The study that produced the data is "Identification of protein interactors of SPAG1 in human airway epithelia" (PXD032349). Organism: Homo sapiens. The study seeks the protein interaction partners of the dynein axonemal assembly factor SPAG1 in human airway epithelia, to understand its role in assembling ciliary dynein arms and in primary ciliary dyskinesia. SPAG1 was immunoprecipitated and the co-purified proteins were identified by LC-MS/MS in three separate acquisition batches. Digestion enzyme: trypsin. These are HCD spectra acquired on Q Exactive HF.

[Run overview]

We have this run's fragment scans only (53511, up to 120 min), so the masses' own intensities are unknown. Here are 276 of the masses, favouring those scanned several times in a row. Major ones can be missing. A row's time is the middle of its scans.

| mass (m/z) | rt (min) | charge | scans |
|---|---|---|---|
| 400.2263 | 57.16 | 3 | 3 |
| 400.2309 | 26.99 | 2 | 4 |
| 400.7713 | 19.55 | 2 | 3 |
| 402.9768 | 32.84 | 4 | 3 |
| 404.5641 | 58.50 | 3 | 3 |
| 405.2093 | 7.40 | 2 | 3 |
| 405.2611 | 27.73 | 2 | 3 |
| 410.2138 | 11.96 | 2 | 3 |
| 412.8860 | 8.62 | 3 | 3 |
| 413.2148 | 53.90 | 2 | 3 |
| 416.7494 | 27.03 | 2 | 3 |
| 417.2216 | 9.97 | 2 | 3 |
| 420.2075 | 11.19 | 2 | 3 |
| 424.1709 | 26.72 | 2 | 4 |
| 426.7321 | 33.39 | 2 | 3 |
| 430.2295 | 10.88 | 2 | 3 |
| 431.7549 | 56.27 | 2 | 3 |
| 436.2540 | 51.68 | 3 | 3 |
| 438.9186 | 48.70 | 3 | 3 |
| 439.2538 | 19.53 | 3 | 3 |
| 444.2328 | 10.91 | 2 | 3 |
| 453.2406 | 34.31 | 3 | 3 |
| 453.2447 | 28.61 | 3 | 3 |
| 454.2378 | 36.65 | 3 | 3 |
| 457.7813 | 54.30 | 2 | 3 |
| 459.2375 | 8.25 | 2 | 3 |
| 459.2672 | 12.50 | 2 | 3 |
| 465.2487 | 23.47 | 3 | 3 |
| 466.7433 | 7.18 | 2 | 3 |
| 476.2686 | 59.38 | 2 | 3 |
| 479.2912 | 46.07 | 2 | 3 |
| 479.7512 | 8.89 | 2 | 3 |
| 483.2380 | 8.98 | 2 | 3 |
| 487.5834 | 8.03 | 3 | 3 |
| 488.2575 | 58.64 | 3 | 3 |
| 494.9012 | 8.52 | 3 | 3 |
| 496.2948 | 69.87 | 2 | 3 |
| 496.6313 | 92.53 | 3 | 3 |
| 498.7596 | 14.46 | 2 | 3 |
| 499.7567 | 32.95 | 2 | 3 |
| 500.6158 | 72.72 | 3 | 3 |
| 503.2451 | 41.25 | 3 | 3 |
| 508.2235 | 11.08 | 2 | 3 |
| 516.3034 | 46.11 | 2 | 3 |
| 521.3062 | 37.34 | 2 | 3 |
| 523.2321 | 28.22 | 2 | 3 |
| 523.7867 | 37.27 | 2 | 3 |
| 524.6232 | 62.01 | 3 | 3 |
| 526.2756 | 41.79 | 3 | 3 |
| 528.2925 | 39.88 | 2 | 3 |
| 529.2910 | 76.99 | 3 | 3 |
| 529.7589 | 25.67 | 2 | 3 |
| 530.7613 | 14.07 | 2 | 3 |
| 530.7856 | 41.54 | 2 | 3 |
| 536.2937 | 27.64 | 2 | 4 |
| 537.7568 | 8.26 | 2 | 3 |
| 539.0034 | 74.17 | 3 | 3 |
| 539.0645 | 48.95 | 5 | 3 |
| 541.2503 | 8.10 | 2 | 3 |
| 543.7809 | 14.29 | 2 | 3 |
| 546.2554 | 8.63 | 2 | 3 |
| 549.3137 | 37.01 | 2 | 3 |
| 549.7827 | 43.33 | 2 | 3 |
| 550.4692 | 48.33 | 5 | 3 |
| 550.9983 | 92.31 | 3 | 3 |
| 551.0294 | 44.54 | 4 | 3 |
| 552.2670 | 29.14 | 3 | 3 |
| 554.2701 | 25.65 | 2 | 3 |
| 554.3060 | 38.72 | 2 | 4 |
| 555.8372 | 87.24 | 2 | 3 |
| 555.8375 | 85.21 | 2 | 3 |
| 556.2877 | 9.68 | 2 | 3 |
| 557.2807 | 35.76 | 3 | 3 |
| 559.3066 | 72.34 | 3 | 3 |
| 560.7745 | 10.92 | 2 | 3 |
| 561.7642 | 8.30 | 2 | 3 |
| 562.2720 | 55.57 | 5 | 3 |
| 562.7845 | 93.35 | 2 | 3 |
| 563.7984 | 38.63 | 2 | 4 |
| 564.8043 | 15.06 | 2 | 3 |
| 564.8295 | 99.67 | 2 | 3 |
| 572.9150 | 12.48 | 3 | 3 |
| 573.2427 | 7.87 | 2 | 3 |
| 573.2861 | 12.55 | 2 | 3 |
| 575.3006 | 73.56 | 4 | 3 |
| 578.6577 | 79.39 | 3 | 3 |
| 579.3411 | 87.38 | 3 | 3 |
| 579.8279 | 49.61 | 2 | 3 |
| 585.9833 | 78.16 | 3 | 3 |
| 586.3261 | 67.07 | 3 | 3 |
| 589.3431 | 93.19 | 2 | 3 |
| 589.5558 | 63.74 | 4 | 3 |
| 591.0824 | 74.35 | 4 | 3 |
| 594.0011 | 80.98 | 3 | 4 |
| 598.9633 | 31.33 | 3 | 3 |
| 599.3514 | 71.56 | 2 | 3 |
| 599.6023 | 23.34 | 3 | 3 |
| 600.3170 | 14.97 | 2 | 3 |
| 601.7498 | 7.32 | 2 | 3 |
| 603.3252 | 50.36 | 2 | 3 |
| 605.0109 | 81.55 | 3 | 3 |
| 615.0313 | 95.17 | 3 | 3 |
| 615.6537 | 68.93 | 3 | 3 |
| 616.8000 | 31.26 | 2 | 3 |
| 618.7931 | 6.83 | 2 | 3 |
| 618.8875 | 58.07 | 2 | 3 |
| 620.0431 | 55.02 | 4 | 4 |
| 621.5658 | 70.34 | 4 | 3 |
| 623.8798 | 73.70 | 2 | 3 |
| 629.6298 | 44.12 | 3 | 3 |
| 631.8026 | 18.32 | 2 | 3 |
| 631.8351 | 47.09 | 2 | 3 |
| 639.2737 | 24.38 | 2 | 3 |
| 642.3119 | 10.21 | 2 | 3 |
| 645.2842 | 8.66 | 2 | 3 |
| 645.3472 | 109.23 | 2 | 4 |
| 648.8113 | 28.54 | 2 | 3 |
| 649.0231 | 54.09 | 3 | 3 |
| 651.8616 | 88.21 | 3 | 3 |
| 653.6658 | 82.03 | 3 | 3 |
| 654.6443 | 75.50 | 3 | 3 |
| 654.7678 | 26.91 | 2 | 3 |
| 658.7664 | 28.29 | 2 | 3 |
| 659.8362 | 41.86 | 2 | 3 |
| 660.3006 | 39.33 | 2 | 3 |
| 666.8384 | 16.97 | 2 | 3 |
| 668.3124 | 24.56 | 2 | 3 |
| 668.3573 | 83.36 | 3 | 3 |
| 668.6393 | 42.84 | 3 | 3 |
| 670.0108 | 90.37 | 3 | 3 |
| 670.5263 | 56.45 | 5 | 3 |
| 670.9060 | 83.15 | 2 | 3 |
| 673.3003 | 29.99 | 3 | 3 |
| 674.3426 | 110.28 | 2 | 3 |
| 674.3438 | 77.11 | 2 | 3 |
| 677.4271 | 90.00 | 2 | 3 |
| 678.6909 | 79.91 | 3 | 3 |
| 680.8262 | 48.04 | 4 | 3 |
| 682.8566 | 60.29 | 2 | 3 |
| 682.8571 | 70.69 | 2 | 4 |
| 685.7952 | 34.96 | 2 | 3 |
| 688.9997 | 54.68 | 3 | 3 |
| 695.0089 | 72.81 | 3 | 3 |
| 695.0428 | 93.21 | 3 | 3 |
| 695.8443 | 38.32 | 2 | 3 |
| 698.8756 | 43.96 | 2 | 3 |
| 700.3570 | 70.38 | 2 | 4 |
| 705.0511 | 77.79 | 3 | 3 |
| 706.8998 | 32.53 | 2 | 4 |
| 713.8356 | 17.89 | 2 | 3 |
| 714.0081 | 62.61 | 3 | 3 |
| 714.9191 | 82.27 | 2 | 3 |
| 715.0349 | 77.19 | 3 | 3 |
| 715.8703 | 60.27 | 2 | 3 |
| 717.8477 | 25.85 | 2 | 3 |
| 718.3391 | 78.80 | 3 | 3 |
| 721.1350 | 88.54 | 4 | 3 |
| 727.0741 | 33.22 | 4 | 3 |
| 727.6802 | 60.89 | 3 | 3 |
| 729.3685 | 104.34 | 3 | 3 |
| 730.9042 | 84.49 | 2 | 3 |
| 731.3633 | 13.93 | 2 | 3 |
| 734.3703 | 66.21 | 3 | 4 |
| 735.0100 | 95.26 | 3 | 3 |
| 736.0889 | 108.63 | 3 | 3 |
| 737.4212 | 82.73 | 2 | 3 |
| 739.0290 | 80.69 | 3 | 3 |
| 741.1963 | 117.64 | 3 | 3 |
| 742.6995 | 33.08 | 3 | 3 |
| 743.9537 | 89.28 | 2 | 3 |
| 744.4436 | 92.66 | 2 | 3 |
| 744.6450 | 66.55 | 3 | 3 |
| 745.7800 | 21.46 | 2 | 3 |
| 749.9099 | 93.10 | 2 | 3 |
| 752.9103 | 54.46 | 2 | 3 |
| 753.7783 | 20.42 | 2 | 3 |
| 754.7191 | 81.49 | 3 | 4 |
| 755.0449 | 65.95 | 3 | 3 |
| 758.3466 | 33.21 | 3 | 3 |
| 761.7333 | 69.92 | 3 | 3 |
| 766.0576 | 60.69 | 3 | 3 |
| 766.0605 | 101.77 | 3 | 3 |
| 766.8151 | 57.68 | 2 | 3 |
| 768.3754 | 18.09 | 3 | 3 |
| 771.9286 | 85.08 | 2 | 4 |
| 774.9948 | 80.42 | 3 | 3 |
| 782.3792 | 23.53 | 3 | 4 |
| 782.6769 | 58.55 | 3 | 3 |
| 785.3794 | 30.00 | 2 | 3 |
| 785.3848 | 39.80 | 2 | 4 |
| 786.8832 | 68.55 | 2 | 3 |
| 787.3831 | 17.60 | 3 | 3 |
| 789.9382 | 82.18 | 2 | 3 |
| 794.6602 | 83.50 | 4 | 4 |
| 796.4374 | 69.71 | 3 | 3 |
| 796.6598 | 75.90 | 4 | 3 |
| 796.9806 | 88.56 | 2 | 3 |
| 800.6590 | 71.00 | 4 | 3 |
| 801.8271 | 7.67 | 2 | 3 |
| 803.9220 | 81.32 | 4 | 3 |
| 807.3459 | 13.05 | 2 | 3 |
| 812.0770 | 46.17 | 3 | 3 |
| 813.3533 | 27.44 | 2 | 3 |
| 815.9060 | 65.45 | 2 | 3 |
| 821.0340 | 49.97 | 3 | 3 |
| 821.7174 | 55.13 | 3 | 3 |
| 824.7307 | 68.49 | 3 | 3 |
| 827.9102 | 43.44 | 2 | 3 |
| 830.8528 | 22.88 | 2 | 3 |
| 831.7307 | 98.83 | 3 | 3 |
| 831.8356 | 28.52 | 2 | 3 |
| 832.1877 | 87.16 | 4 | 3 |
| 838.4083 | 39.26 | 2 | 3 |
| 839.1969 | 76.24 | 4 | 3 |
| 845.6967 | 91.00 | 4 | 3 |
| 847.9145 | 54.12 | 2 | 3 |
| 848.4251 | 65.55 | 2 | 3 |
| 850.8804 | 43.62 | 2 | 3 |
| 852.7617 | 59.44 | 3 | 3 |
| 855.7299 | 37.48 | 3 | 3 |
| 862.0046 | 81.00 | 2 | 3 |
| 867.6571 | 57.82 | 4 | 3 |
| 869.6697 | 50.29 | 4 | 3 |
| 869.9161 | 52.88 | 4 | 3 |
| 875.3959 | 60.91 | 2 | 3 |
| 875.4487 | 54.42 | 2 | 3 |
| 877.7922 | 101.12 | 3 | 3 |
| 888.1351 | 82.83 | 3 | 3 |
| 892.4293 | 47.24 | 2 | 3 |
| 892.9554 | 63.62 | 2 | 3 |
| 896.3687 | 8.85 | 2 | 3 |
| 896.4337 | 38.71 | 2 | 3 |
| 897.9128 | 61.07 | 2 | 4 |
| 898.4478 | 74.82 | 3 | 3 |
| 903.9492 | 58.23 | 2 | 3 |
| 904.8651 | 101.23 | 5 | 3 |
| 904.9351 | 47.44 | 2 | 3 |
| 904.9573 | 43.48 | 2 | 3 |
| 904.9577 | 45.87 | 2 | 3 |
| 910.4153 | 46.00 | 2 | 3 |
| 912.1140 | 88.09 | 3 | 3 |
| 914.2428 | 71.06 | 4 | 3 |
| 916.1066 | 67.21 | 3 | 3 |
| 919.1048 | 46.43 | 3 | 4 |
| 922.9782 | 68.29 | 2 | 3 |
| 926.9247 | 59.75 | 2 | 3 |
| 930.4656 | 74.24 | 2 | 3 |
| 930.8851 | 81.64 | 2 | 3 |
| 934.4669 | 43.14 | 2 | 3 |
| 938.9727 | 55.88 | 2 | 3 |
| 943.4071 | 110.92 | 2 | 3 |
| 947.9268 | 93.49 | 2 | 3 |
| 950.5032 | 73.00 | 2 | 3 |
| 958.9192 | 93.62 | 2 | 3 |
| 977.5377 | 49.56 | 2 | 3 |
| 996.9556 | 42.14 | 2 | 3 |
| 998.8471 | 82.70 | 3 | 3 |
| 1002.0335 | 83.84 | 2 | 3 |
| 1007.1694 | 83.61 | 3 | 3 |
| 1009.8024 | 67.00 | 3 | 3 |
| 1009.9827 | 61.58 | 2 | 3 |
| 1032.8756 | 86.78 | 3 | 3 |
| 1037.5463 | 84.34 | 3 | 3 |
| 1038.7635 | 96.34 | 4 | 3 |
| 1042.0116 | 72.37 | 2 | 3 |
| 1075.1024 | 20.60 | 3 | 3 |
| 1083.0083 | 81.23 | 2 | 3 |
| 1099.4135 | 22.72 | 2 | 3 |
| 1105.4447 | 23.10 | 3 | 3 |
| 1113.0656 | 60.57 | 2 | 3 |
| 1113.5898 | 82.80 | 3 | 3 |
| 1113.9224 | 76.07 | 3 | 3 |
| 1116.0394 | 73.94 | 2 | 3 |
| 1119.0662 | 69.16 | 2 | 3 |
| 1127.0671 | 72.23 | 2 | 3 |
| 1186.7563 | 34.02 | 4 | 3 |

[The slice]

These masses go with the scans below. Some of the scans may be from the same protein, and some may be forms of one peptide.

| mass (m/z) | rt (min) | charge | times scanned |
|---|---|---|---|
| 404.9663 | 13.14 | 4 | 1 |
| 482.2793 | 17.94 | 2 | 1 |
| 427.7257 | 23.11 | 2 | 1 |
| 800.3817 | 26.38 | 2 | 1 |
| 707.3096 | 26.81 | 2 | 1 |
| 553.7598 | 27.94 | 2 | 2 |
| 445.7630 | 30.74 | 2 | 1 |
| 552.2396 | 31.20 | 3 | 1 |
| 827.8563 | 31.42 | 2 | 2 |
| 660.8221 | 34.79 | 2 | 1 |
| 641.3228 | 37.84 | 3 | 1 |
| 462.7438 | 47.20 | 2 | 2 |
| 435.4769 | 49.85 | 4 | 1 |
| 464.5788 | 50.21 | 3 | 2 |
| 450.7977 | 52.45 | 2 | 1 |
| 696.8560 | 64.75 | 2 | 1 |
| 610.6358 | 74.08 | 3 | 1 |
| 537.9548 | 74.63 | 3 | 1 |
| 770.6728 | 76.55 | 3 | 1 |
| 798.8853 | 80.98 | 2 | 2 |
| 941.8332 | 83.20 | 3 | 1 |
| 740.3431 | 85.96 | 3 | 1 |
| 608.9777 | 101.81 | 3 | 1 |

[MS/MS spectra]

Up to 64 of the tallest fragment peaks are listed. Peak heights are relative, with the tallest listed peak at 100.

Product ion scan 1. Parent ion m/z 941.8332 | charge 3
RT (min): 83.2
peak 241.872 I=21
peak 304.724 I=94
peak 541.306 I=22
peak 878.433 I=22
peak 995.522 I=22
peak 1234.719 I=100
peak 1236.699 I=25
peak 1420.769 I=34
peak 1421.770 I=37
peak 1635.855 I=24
Fragment ions: 541.306 -> y5; 1234.719 -> y11; 1420.769 -> y13; 1635.855 -> y15; 1421.770 -> y13 iso1
Peptide: LNM[+15.9949]QAILDATVSQGEPIQELLVTHGK at M+2 (0.60)

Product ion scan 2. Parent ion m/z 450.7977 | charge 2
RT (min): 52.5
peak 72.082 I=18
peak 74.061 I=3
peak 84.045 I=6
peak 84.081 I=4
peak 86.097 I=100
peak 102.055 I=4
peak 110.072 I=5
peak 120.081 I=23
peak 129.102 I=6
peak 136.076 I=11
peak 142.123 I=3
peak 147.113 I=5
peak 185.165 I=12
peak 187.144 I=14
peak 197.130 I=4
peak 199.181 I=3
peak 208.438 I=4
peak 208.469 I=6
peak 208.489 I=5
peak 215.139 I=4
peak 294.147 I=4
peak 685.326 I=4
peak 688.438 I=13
Fragment ions: no ion series assigned
Peptide: not identified

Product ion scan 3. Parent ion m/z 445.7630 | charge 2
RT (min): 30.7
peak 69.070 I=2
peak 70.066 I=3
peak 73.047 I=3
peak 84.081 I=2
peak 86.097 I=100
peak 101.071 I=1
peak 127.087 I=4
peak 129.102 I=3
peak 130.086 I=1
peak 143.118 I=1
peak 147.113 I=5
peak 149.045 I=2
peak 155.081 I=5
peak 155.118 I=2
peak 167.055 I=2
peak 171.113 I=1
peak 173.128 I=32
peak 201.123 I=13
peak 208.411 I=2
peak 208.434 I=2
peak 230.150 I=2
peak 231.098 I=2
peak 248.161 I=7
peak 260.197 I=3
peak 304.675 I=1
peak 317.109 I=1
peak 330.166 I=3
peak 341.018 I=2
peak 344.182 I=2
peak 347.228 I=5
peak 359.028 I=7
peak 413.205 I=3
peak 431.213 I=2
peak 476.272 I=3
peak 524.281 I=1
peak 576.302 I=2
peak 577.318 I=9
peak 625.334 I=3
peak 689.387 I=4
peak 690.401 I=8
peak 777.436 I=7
Fragment ions: 147.113 -> y1; 248.161 -> y2; 347.228 -> y3; 476.272 -> y4; 577.318 -> y5; 690.401 -> y6; 777.436 -> y7; 201.123 -> b2; 129.102 -> y1-H2O; 130.086 -> y1-NH3; 230.150 -> y2-H2O; 173.128 -> a2; 231.098 -> int TE; 330.166 -> int TEV; 344.182 -> int ITE; 431.213 -> int SITE; 84.081 -> imm. K-NH3; 86.097 -> imm. L/I
Peptide: LSITEVTK (0.99)

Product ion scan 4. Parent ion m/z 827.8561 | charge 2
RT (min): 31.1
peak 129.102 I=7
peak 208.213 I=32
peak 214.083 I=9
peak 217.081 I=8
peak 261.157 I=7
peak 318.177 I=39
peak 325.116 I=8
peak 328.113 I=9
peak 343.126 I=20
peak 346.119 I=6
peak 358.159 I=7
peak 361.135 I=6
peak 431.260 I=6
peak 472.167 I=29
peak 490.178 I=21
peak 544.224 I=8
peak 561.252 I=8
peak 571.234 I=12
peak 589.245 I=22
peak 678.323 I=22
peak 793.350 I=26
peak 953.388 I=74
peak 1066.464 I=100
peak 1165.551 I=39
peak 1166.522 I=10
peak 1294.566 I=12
Fragment ions: 261.157 -> y2; 318.177 -> y3; 431.260 -> y4; 678.323 -> y6; 793.350 -> y7; 953.388 -> y8; 1066.464 -> y9; 1294.566 -> y11; 361.135 -> b4; 490.178 -> b5; 589.245 -> b6; 129.102 -> y1-H2O; 214.083 -> b3-H2O; 343.126 -> b4-H2O; 472.167 -> b5-H2O; 571.234 -> b6-H2O; 561.252 -> a6; 217.081 -> int SE; 358.159 -> int EEV
Peptide: SGSEEVLC[+57.0215]DSC[+57.0215]IGNK (0.99)

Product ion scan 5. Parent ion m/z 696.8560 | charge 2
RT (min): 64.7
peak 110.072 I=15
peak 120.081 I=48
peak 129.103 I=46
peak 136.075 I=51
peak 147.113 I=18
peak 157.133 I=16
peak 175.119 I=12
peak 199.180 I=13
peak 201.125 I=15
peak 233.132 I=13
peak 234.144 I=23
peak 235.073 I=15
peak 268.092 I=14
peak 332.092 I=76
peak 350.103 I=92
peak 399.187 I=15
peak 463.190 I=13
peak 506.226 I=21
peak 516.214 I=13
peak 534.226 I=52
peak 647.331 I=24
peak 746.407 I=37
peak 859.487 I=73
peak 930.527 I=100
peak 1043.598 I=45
Fragment ions: 147.113 -> y1; 234.144 -> y2; 647.331 -> y6; 746.407 -> y7; 859.487 -> y8; 930.527 -> y9; 1043.598 -> y10; 350.103 -> b3; 463.190 -> b4; 534.226 -> b5; 129.103 -> y1-H2O; 332.092 -> b3-H2O; 399.187 -> b4-CH4SO; 516.214 -> b5-H2O; 506.226 -> a5; 235.073 -> int SM[+15.9949]
Peptide: N[+0.9840]SM[+15.9949]IALVDNLASK (0.99)

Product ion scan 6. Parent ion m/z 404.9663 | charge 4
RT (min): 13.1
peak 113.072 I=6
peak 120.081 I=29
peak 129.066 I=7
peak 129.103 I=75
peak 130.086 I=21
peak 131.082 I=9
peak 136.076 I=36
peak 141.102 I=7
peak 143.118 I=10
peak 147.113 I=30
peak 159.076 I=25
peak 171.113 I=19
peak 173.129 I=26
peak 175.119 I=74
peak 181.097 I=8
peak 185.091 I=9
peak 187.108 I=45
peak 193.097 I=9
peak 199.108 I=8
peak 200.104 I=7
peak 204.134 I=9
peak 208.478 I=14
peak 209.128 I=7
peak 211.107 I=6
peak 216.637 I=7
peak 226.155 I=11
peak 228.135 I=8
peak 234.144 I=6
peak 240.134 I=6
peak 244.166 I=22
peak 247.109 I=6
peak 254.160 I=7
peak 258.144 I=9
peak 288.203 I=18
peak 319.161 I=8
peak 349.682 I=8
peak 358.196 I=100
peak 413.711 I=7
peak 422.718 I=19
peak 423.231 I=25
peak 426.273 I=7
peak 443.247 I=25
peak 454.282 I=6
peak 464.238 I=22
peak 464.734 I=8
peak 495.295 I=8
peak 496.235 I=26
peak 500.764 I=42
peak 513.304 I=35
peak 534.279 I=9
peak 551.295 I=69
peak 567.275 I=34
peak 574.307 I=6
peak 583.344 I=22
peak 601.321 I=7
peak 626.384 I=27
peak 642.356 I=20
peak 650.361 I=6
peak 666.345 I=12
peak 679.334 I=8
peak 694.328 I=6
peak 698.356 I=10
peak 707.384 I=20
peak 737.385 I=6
Fragment ions: 175.119 -> y1; 216.637 -> y3++; 358.196 -> y6++; 422.718 -> y7++; 496.235 -> y8++; 226.155 -> b2; 426.273 -> b4; 513.304 -> b5; 626.384 -> b6; 698.356 -> y6-NH3; 349.682 -> y6-NH3++; 413.711 -> y7-H2O++; 464.238 -> y8-CH4SO++; 209.128 -> b2-NH3; 495.295 -> b5-H2O
Peptide: KPTVSIM[+15.9949]EPGETRR (0.99)

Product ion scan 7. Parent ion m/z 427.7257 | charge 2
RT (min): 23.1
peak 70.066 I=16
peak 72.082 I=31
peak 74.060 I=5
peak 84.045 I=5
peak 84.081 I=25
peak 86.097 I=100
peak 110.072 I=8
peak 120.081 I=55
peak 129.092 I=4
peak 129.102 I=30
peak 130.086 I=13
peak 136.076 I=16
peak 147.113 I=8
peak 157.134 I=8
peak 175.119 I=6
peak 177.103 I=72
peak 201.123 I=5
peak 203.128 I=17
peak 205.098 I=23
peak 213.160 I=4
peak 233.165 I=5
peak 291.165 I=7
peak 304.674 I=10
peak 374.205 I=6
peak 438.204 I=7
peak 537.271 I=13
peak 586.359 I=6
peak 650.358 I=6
Fragment ions: 147.113 -> y1; 291.165 -> y3; 438.204 -> y4; 537.271 -> y5; 650.358 -> y6; 205.098 -> b2; 129.102 -> y1-H2O; 130.086 -> y1-NH3; 374.205 -> y4-CH4SO; 586.359 -> y6-CH4SO; 177.103 -> a2; 213.160 -> int LV; 72.082 -> imm. V; 84.081 -> imm. K-NH3; 86.097 -> imm. L/I; 120.081 -> imm. F
Peptide: GFLVM[+15.9949]GSK (0.99)

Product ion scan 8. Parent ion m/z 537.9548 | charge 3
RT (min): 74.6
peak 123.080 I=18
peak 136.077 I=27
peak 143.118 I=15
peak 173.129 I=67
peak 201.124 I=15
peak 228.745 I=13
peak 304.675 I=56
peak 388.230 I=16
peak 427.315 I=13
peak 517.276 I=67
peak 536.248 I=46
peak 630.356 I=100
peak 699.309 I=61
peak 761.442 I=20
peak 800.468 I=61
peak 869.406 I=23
Fragment ions: 388.230 -> y3; 517.276 -> y4; 630.356 -> y5; 800.468 -> y7; 536.248 -> b4; 699.309 -> b5; 869.406 -> b7; 136.077 -> imm. Y
Peptide: [+42.0106]-HQVEYLGLLENVR (0.85)

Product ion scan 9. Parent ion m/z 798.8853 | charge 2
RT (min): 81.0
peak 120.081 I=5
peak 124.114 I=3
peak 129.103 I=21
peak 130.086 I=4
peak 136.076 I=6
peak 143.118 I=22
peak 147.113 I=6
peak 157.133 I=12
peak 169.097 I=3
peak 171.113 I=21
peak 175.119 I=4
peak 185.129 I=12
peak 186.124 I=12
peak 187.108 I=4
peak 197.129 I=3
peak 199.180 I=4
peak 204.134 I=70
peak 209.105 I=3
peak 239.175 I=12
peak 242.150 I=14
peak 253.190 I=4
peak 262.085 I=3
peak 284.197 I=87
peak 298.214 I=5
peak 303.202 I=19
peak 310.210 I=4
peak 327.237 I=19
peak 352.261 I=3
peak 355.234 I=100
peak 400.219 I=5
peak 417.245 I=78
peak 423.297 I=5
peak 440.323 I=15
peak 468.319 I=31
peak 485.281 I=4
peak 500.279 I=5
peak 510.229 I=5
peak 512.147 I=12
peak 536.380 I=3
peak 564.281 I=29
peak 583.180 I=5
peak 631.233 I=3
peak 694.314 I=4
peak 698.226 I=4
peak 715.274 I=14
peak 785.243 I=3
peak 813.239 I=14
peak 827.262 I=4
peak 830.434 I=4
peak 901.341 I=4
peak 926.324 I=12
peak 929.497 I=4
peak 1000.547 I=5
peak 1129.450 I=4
Fragment ions: 147.113 -> y1; 204.134 -> y2; 303.202 -> y3; 417.245 -> y4; 564.281 -> y5; 715.274 -> y6; 901.341 -> y8; 1129.450 -> y10; 171.113 -> b2; 284.197 -> b3; 355.234 -> b4; 468.319 -> b5; 129.103 -> y1-H2O; 130.086 -> y1-NH3; 186.124 -> y2-H2O; 187.108 -> y2-NH3; 400.219 -> y4-NH3; 500.279 -> y5-CH4SO; 143.118 -> a2; 327.237 -> a4; 440.323 -> a5; 157.133 -> int IA-CO; 185.129 -> int IA; 262.085 -> int M[+15.9949]N; 298.214 -> int IIA; 512.147 -> int C[+47.9847]M[+15.9949]NV
Peptide: GIIAILDDAC[+47.9847]M[+15.9949]NVGK (0.90)

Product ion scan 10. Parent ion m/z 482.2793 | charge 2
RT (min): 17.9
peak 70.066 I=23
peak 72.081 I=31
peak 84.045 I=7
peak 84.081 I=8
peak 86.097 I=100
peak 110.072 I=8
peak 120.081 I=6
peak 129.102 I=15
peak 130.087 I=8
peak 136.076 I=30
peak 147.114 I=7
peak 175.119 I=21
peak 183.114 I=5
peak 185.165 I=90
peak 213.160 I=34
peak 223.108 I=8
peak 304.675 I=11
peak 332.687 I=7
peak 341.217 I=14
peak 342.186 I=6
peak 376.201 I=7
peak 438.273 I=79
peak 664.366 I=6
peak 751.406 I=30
Fragment ions: 147.114 -> y1; 341.217 -> y3; 438.273 -> y4; 664.366 -> y6; 332.687 -> y6++; 751.406 -> y7; 376.201 -> y7++; 213.160 -> b2; 129.102 -> y1-H2O; 130.087 -> y1-NH3; 185.165 -> a2; 70.066 -> imm. P; 72.081 -> imm. V; 84.045 -> imm. E-H2O; 84.081 -> imm. K-NH3; 86.097 -> imm. L/I
Peptide: LVSPEPPPK (0.99)

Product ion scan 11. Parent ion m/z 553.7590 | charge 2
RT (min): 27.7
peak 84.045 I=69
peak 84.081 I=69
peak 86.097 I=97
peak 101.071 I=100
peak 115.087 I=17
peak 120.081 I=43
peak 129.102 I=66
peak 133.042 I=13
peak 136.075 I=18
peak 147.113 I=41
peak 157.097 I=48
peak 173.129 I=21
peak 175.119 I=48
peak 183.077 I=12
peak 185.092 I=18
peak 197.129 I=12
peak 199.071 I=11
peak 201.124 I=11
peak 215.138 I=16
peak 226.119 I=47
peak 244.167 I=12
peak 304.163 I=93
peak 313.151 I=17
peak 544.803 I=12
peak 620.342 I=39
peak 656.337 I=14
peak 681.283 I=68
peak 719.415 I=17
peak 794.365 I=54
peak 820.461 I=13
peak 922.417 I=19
Fragment ions: 175.119 -> y1; 304.163 -> y2; 681.283 -> y5; 794.365 -> y6; 922.417 -> y7; 185.092 -> b2; 313.151 -> b3; 157.097 -> a2; 226.119 -> int PQ; 84.045 -> imm. E-H2O; 86.097 -> imm. L/I; 101.071 -> imm. Q; 120.081 -> imm. F
Peptide: SPQIFDDER (0.99)

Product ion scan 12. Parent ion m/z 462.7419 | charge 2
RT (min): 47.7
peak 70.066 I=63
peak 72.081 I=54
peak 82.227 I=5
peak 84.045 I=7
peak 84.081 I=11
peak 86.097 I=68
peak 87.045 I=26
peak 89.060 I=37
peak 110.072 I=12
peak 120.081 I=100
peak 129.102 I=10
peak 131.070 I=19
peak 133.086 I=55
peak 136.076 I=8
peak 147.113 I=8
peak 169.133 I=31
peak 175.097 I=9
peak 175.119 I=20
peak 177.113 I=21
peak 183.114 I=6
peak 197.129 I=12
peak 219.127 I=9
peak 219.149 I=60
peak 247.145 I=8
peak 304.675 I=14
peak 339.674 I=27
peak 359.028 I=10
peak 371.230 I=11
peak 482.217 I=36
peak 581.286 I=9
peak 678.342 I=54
Fragment ions: 175.119 -> y1; 482.217 -> y3; 581.286 -> y4; 678.342 -> y5; 339.674 -> y5++; 247.145 -> b2; 219.149 -> a2; 169.133 -> int PV-CO; 197.129 -> int PV; 70.066 -> imm. P; 72.081 -> imm. V; 120.081 -> imm. F
Peptide: VFPVFC[+57.0215]R (0.95)

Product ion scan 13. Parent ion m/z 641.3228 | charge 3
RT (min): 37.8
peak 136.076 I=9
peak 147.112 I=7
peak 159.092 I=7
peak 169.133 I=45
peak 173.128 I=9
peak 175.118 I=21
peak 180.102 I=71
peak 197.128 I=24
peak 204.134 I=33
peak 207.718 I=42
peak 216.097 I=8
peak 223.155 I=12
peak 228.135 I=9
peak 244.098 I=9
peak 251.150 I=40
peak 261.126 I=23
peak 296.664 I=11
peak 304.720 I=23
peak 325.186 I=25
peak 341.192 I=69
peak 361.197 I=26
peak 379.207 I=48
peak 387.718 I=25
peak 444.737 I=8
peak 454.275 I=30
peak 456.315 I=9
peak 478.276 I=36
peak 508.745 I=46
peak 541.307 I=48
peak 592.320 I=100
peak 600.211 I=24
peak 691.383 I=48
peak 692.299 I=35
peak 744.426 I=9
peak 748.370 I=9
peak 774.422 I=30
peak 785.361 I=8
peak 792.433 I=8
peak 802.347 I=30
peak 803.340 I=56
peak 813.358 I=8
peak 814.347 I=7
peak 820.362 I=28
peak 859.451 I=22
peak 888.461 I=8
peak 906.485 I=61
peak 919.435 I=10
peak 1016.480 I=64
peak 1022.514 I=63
Fragment ions: 147.112 -> y1; 204.134 -> y2; 341.192 -> y3; 454.275 -> y4; 541.307 -> y5; 692.299 -> y6; 820.362 -> y7; 919.435 -> y8; 1016.480 -> y9; 508.745 -> y9++; 251.150 -> b2; 379.207 -> b3; 478.276 -> b4; 592.320 -> b5; 296.664 -> b5++; 691.383 -> b6; 792.433 -> b7; 906.485 -> b8; 802.347 -> y7-H2O; 803.340 -> y7-NH3; 361.197 -> b3-H2O; 774.422 -> b7-H2O; 387.718 -> b7-H2O++; 888.461 -> b8-H2O; 444.737 -> b8-H2O++; 223.155 -> a2; 169.133 -> int PV-CO; 197.128 -> int PV; 216.097 -> int TN; 228.135 -> int QV; 325.186 -> int PVQ
Peptide: HLQVNVTNPVQC[+47.9847]SLHGK (0.90)

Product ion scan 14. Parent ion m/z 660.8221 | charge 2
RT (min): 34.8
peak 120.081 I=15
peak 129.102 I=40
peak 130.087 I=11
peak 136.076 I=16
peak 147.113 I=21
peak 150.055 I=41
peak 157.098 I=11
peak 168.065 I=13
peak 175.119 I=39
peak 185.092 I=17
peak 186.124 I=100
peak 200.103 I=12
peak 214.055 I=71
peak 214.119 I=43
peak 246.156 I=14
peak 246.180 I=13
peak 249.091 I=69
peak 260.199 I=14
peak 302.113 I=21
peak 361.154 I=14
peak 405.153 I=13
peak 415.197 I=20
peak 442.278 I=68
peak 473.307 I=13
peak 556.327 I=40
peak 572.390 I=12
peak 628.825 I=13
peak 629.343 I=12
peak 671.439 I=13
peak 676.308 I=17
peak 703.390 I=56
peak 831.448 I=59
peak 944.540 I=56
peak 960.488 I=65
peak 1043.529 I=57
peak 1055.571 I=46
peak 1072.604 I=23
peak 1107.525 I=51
Fragment ions: 175.119 -> y1; 442.278 -> y4; 703.390 -> y6; 831.448 -> y7; 960.488 -> y8; 1107.525 -> y9; 214.119 -> b2; 361.154 -> b3; 1043.529 -> y9-CH4SO; 186.124 -> a2; 628.825 -> prec-CH4SO++; 120.081 -> imm. F
Peptide: NVM[+15.9949]EQFNPGLR (0.99)

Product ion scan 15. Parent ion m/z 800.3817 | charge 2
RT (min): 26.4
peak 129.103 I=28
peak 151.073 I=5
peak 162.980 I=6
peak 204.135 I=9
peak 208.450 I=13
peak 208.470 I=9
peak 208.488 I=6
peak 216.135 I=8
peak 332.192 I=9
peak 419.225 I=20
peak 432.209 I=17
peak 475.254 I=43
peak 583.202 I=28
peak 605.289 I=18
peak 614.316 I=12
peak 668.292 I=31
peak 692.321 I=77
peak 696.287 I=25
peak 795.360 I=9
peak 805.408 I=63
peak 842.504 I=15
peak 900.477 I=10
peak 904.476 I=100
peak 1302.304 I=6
Fragment ions: 204.135 -> y2; 332.192 -> y4; 419.225 -> y5; 605.289 -> y7; 692.321 -> y8; 805.408 -> y9; 904.476 -> y10; 216.135 -> b2; 432.209 -> b4; 583.202 -> b5; 696.287 -> b6; 795.360 -> b7; 129.103 -> y1-H2O; 668.292 -> a6
Peptide: SKDTC[+47.9847]IVISGESGAGK (0.90)

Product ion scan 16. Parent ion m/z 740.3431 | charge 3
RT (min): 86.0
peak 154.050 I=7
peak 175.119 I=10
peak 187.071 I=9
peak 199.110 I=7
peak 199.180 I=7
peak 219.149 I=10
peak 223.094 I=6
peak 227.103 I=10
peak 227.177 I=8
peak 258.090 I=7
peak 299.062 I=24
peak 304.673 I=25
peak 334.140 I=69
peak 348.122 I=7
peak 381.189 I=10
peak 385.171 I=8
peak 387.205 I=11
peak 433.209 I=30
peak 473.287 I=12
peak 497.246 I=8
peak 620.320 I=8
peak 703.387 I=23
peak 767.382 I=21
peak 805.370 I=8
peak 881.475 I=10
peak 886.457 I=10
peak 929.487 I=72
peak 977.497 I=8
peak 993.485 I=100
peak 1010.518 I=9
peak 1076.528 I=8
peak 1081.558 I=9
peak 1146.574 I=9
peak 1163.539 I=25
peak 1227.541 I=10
Fragment ions: 175.119 -> y1; 473.287 -> y4; 620.320 -> y5; 767.382 -> y6; 993.485 -> y8; 497.246 -> y8++; 1227.541 -> y10; 187.071 -> b2; 334.140 -> b3; 433.209 -> b4; 703.387 -> y6-CH4SO; 929.487 -> y8-CH4SO; 1076.528 -> y9-CH4SO; 199.110 -> int PE-CO; 227.103 -> int PE; 348.122 -> int MDT
Peptide: ADFVLMDTVSM[+15.9949]PEFM[+15.9949]ANLR (0.80); or ADFVLM[+15.9949]DTVSMPEFM[+15.9949]ANLR (0.15)
Same sequence; the site is what is uncertain.

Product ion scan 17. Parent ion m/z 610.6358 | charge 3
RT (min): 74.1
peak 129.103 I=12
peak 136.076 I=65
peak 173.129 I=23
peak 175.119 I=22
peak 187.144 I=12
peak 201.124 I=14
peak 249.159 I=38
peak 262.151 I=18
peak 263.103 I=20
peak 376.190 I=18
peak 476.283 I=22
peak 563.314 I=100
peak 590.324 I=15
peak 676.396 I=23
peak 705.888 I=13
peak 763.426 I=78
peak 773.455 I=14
Fragment ions: 175.119 -> y1; 262.151 -> y2; 476.283 -> y4; 563.314 -> y5; 676.396 -> y6; 763.426 -> y7; 249.159 -> a2; 173.129 -> int SL-CO; 201.124 -> int SL; 136.076 -> imm. Y
Peptide: YITDC[+57.0215]VDSLSLSTLSR (0.90)

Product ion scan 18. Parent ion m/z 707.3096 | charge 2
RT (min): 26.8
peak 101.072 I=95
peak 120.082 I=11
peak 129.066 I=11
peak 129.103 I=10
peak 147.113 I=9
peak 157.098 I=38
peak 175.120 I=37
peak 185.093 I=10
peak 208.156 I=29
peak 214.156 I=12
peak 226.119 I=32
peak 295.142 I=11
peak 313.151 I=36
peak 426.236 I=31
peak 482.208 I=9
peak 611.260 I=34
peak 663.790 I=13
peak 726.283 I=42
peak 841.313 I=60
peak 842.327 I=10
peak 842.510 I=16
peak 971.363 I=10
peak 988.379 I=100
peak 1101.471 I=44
Against scan 11, the neutral mass is about 307.10 Da heavier. Shared peaks include scan 11's b2, b3 and y1. Moved by the same mass: that scan's y2 to 611.260 (y4 here), y5 to 988.379 (y7 here), y6 to 1101.471 (y8 here).
Fragment ions: 175.120 -> y1; 482.208 -> y3; 611.260 -> y4; 726.283 -> y5; 841.313 -> y6; 988.379 -> y7; 1101.471 -> y8; 663.790 -> y10++; 185.093 -> b2; 313.151 -> b3; 426.236 -> b4; 971.363 -> y7-NH3; 295.142 -> b3-H2O; 157.098 -> a2; 226.119 -> int PQ; 101.072 -> imm. Q; 120.082 -> imm. F
Peptide: SPQIFDDERC[+47.9847]R (0.85)

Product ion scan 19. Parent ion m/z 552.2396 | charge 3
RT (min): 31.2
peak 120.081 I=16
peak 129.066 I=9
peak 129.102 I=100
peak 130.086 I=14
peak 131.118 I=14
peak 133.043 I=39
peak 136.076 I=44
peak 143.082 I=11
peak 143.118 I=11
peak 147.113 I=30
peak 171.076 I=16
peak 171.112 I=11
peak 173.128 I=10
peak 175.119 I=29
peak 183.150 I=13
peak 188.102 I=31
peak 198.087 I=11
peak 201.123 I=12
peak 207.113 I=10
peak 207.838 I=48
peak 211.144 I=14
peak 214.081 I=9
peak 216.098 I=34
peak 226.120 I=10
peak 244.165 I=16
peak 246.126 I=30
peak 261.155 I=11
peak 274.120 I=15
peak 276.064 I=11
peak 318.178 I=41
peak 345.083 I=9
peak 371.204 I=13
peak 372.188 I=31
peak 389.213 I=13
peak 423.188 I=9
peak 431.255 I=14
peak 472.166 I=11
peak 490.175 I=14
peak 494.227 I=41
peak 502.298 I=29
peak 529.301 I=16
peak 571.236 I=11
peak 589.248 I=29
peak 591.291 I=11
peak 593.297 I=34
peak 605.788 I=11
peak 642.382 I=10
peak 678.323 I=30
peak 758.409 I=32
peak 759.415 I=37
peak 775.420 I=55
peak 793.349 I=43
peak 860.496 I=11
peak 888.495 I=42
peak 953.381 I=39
Same neutral mass as scan 4, at another charge and at about the same time. Recurring here: that scan's b5, b6, y2, y3, y6, y7 and y8.
Fragment ions: 147.113 -> y1; 261.155 -> y2; 318.178 -> y3; 591.291 -> y5; 678.323 -> y6; 793.349 -> y7; 953.381 -> y8; 490.175 -> b5; 589.248 -> b6; 129.102 -> y1-H2O; 130.086 -> y1-NH3; 214.081 -> b3-H2O; 472.166 -> b5-H2O; 571.236 -> b6-H2O; 133.043 -> imm. C(cam)
Peptide: SGSEEVLC[+57.0215]DSC[+57.0215]IGNK (0.99)

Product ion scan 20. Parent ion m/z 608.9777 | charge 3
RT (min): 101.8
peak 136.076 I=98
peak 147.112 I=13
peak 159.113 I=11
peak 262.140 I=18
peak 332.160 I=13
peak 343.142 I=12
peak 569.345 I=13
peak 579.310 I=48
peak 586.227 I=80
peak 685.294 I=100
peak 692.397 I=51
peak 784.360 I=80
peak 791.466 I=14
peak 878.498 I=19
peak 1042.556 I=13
Fragment ions: 147.112 -> y1; 262.140 -> y2; 579.310 -> y5; 692.397 -> y6; 791.466 -> y7; 878.498 -> y8; 343.142 -> b2; 586.227 -> b5; 685.294 -> b6; 784.360 -> b7; 136.076 -> imm. Y
Peptide: [+42.0106]-HYAGDVVYSVIGFIDK (0.85)

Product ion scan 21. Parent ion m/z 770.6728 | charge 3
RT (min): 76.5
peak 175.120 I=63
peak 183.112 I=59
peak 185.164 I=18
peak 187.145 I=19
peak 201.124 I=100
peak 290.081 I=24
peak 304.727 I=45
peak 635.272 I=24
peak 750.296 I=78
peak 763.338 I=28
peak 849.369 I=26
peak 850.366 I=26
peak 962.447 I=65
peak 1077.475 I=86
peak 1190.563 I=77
Fragment ions: 175.120 -> y1; 635.272 -> y4; 750.296 -> y5; 849.369 -> y6; 962.447 -> y7; 1077.475 -> y8; 1190.563 -> y9; 201.124 -> a2; 290.081 -> int C[+57.0215]E; 850.366 -> y6 iso1
Peptide: EVC[+57.0215]ESAEDTVLDLVDYC[+57.0215]HR (0.90)

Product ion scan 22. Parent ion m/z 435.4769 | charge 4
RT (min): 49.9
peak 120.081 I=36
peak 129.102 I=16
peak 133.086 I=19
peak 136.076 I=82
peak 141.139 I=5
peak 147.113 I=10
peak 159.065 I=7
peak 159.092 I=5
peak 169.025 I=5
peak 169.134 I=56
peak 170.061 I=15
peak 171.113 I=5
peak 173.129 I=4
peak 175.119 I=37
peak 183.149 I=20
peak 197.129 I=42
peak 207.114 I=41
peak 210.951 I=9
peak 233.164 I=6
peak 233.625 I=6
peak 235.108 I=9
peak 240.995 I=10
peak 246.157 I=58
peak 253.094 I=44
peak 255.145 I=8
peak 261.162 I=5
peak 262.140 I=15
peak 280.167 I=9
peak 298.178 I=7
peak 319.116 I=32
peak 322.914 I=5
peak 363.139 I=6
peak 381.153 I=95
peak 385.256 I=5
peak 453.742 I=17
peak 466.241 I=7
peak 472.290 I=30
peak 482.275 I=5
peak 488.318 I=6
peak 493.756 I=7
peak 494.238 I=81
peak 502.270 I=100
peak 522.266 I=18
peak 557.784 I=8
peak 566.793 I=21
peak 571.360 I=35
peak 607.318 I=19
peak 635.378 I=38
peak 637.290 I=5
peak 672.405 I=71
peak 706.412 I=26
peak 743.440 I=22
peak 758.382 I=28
Fragment ions: 175.119 -> y1; 246.157 -> y2; 522.266 -> y4; 637.290 -> y5; 453.742 -> y7++; 502.270 -> y8++; 566.793 -> y9++; 253.094 -> b2; 381.153 -> b3; 494.238 -> b4; 607.318 -> b5; 493.756 -> y8-NH3++; 557.784 -> y9-H2O++; 363.139 -> b3-H2O; 466.241 -> a4; 482.275 -> int PIRD; 758.382 -> int PIRDFE; 120.081 -> imm. F
Peptide: DHQLLEPIRDFEAR (0.99)

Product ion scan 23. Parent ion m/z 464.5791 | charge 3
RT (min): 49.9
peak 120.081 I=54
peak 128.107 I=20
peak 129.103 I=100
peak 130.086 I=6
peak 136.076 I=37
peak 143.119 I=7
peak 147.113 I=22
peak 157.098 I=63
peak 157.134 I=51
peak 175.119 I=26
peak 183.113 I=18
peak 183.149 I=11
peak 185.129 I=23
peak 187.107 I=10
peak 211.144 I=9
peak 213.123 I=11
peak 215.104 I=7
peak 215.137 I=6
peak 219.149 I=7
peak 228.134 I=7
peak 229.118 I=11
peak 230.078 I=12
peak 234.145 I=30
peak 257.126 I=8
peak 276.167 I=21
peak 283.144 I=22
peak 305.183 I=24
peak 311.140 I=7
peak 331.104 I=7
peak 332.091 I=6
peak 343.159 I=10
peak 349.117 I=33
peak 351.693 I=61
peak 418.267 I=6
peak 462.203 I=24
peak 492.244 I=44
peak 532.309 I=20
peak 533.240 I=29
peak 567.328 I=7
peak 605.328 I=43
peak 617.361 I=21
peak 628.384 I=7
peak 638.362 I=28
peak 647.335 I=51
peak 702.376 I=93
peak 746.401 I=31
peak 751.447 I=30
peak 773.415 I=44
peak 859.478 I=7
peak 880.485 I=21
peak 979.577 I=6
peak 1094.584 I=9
Compared with scan 5, this peptide measures about 0.98 Da lighter. Shared peaks include that scan's y1, y2, y6, y7 and y8. Shifted by that mass: that scan's b3 to 349.117, b4 to 462.203, b5 to 533.240.
Fragment ions: 147.113 -> y1; 234.145 -> y2; 305.183 -> y3; 418.267 -> y4; 532.309 -> y5; 647.335 -> y6; 746.401 -> y7; 859.478 -> y8; 349.117 -> b3; 462.203 -> b4; 533.240 -> b5; 129.103 -> y1-H2O; 130.086 -> y1-NH3; 331.104 -> b3-H2O; 332.091 -> b3-NH3; 1094.584 -> b11-CH4SO; 343.159 -> int DNL
Peptide: NSM[+15.9949]IALVDNLASK (0.99)

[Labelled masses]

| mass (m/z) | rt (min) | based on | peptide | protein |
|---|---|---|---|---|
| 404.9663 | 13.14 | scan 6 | KPTVSIM[+15.9949]EPGETRR | TRIM29 |
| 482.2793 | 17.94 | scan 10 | LVSPEPPPK | EPB41L1 |
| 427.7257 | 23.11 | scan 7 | GFLVM[+15.9949]GSK | EPB41L1 |
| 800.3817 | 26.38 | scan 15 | SKDTC[+47.9847]IVISGESGAGK | MYO1D |
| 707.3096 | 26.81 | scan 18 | SPQIFDDERC[+47.9847]R | MYO1D |
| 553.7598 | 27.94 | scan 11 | SPQIFDDER | MYO1D |
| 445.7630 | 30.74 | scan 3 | LSITEVTK | MYO1D |
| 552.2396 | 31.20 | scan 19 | SGSEEVLC[+57.0215]DSC[+57.0215]IGNK | TRIM29 |
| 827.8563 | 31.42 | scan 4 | SGSEEVLC[+57.0215]DSC[+57.0215]IGNK | TRIM29 |
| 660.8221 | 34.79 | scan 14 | NVM[+15.9949]EQFNPGLR | BAIAP2L1 |
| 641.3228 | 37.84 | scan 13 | HLQVNVTNPVQC[+47.9847]SLHGK | MYO1D |
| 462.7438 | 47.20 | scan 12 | VFPVFC[+57.0215]R | ZMYND10 |
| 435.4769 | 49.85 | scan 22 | DHQLLEPIRDFEAR | TRIM29 |
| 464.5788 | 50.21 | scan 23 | NSM[+15.9949]IALVDNLASK | MYO1D |
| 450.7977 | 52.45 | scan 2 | unassigned | - |
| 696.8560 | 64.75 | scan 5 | N[+0.9840]SM[+15.9949]IALVDNLASK | MYO1D |
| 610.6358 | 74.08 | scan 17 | YITDC[+57.0215]VDSLSLSTLSR | ZMYND10 |
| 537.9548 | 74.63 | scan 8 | [+42.0106]-HQVEYLGLLENVR | MYO1D |
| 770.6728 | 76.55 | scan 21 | EVC[+57.0215]ESAEDTVLDLVDYC[+57.0215]HR | ZMYND10 |
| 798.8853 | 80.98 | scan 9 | GIIAILDDAC[+47.9847]M[+15.9949]NVGK | MYO1D |
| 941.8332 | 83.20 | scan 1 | LNM[+15.9949]QAILDATVSQGEPIQELLVTHGK at M+2 (uncertain) | ZMYND10, if the peptide is right |
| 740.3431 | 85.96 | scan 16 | ADFVLMDTVSM[+15.9949]PEFM[+15.9949]ANLR (site uncertain) | MYO1D |
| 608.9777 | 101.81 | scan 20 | [+42.0106]-HYAGDVVYSVIGFIDK | MYO1D |

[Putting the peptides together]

- Scans 3, 5, 8, 9, 11, 13, 15, 16, 18, 20 and 23: 10 peptides of Unconventional myosin-Id (MYO1D, O94832). These scans cover residues 12-30, 93-108, 451-465, 507-522, 552-559, 570-582, 597-620 and 959-975 of its 1006 residues.
- Scans 4, 6, 19 and 22: 3 peptides of Tripartite motif-containing protein 29 (TRIM29, Q14134). These scans cover residues 137-150, 166-180 and 210-223 of its 588 residues.
- Scans 7 and 10: 2 peptides of Band 4.1-like protein 1 (EPB41L1, Q9H4G0). These scans cover residues 376-392 of its 881 residues.
- Scans 12, 17 and 21: 3 peptides of Zinc finger MYND domain-containing protein 10 (ZMYND10, O75800). These scans cover residues 85-91, 125-143 and 193-208 of its 440 residues. Scan 1 may belong here too.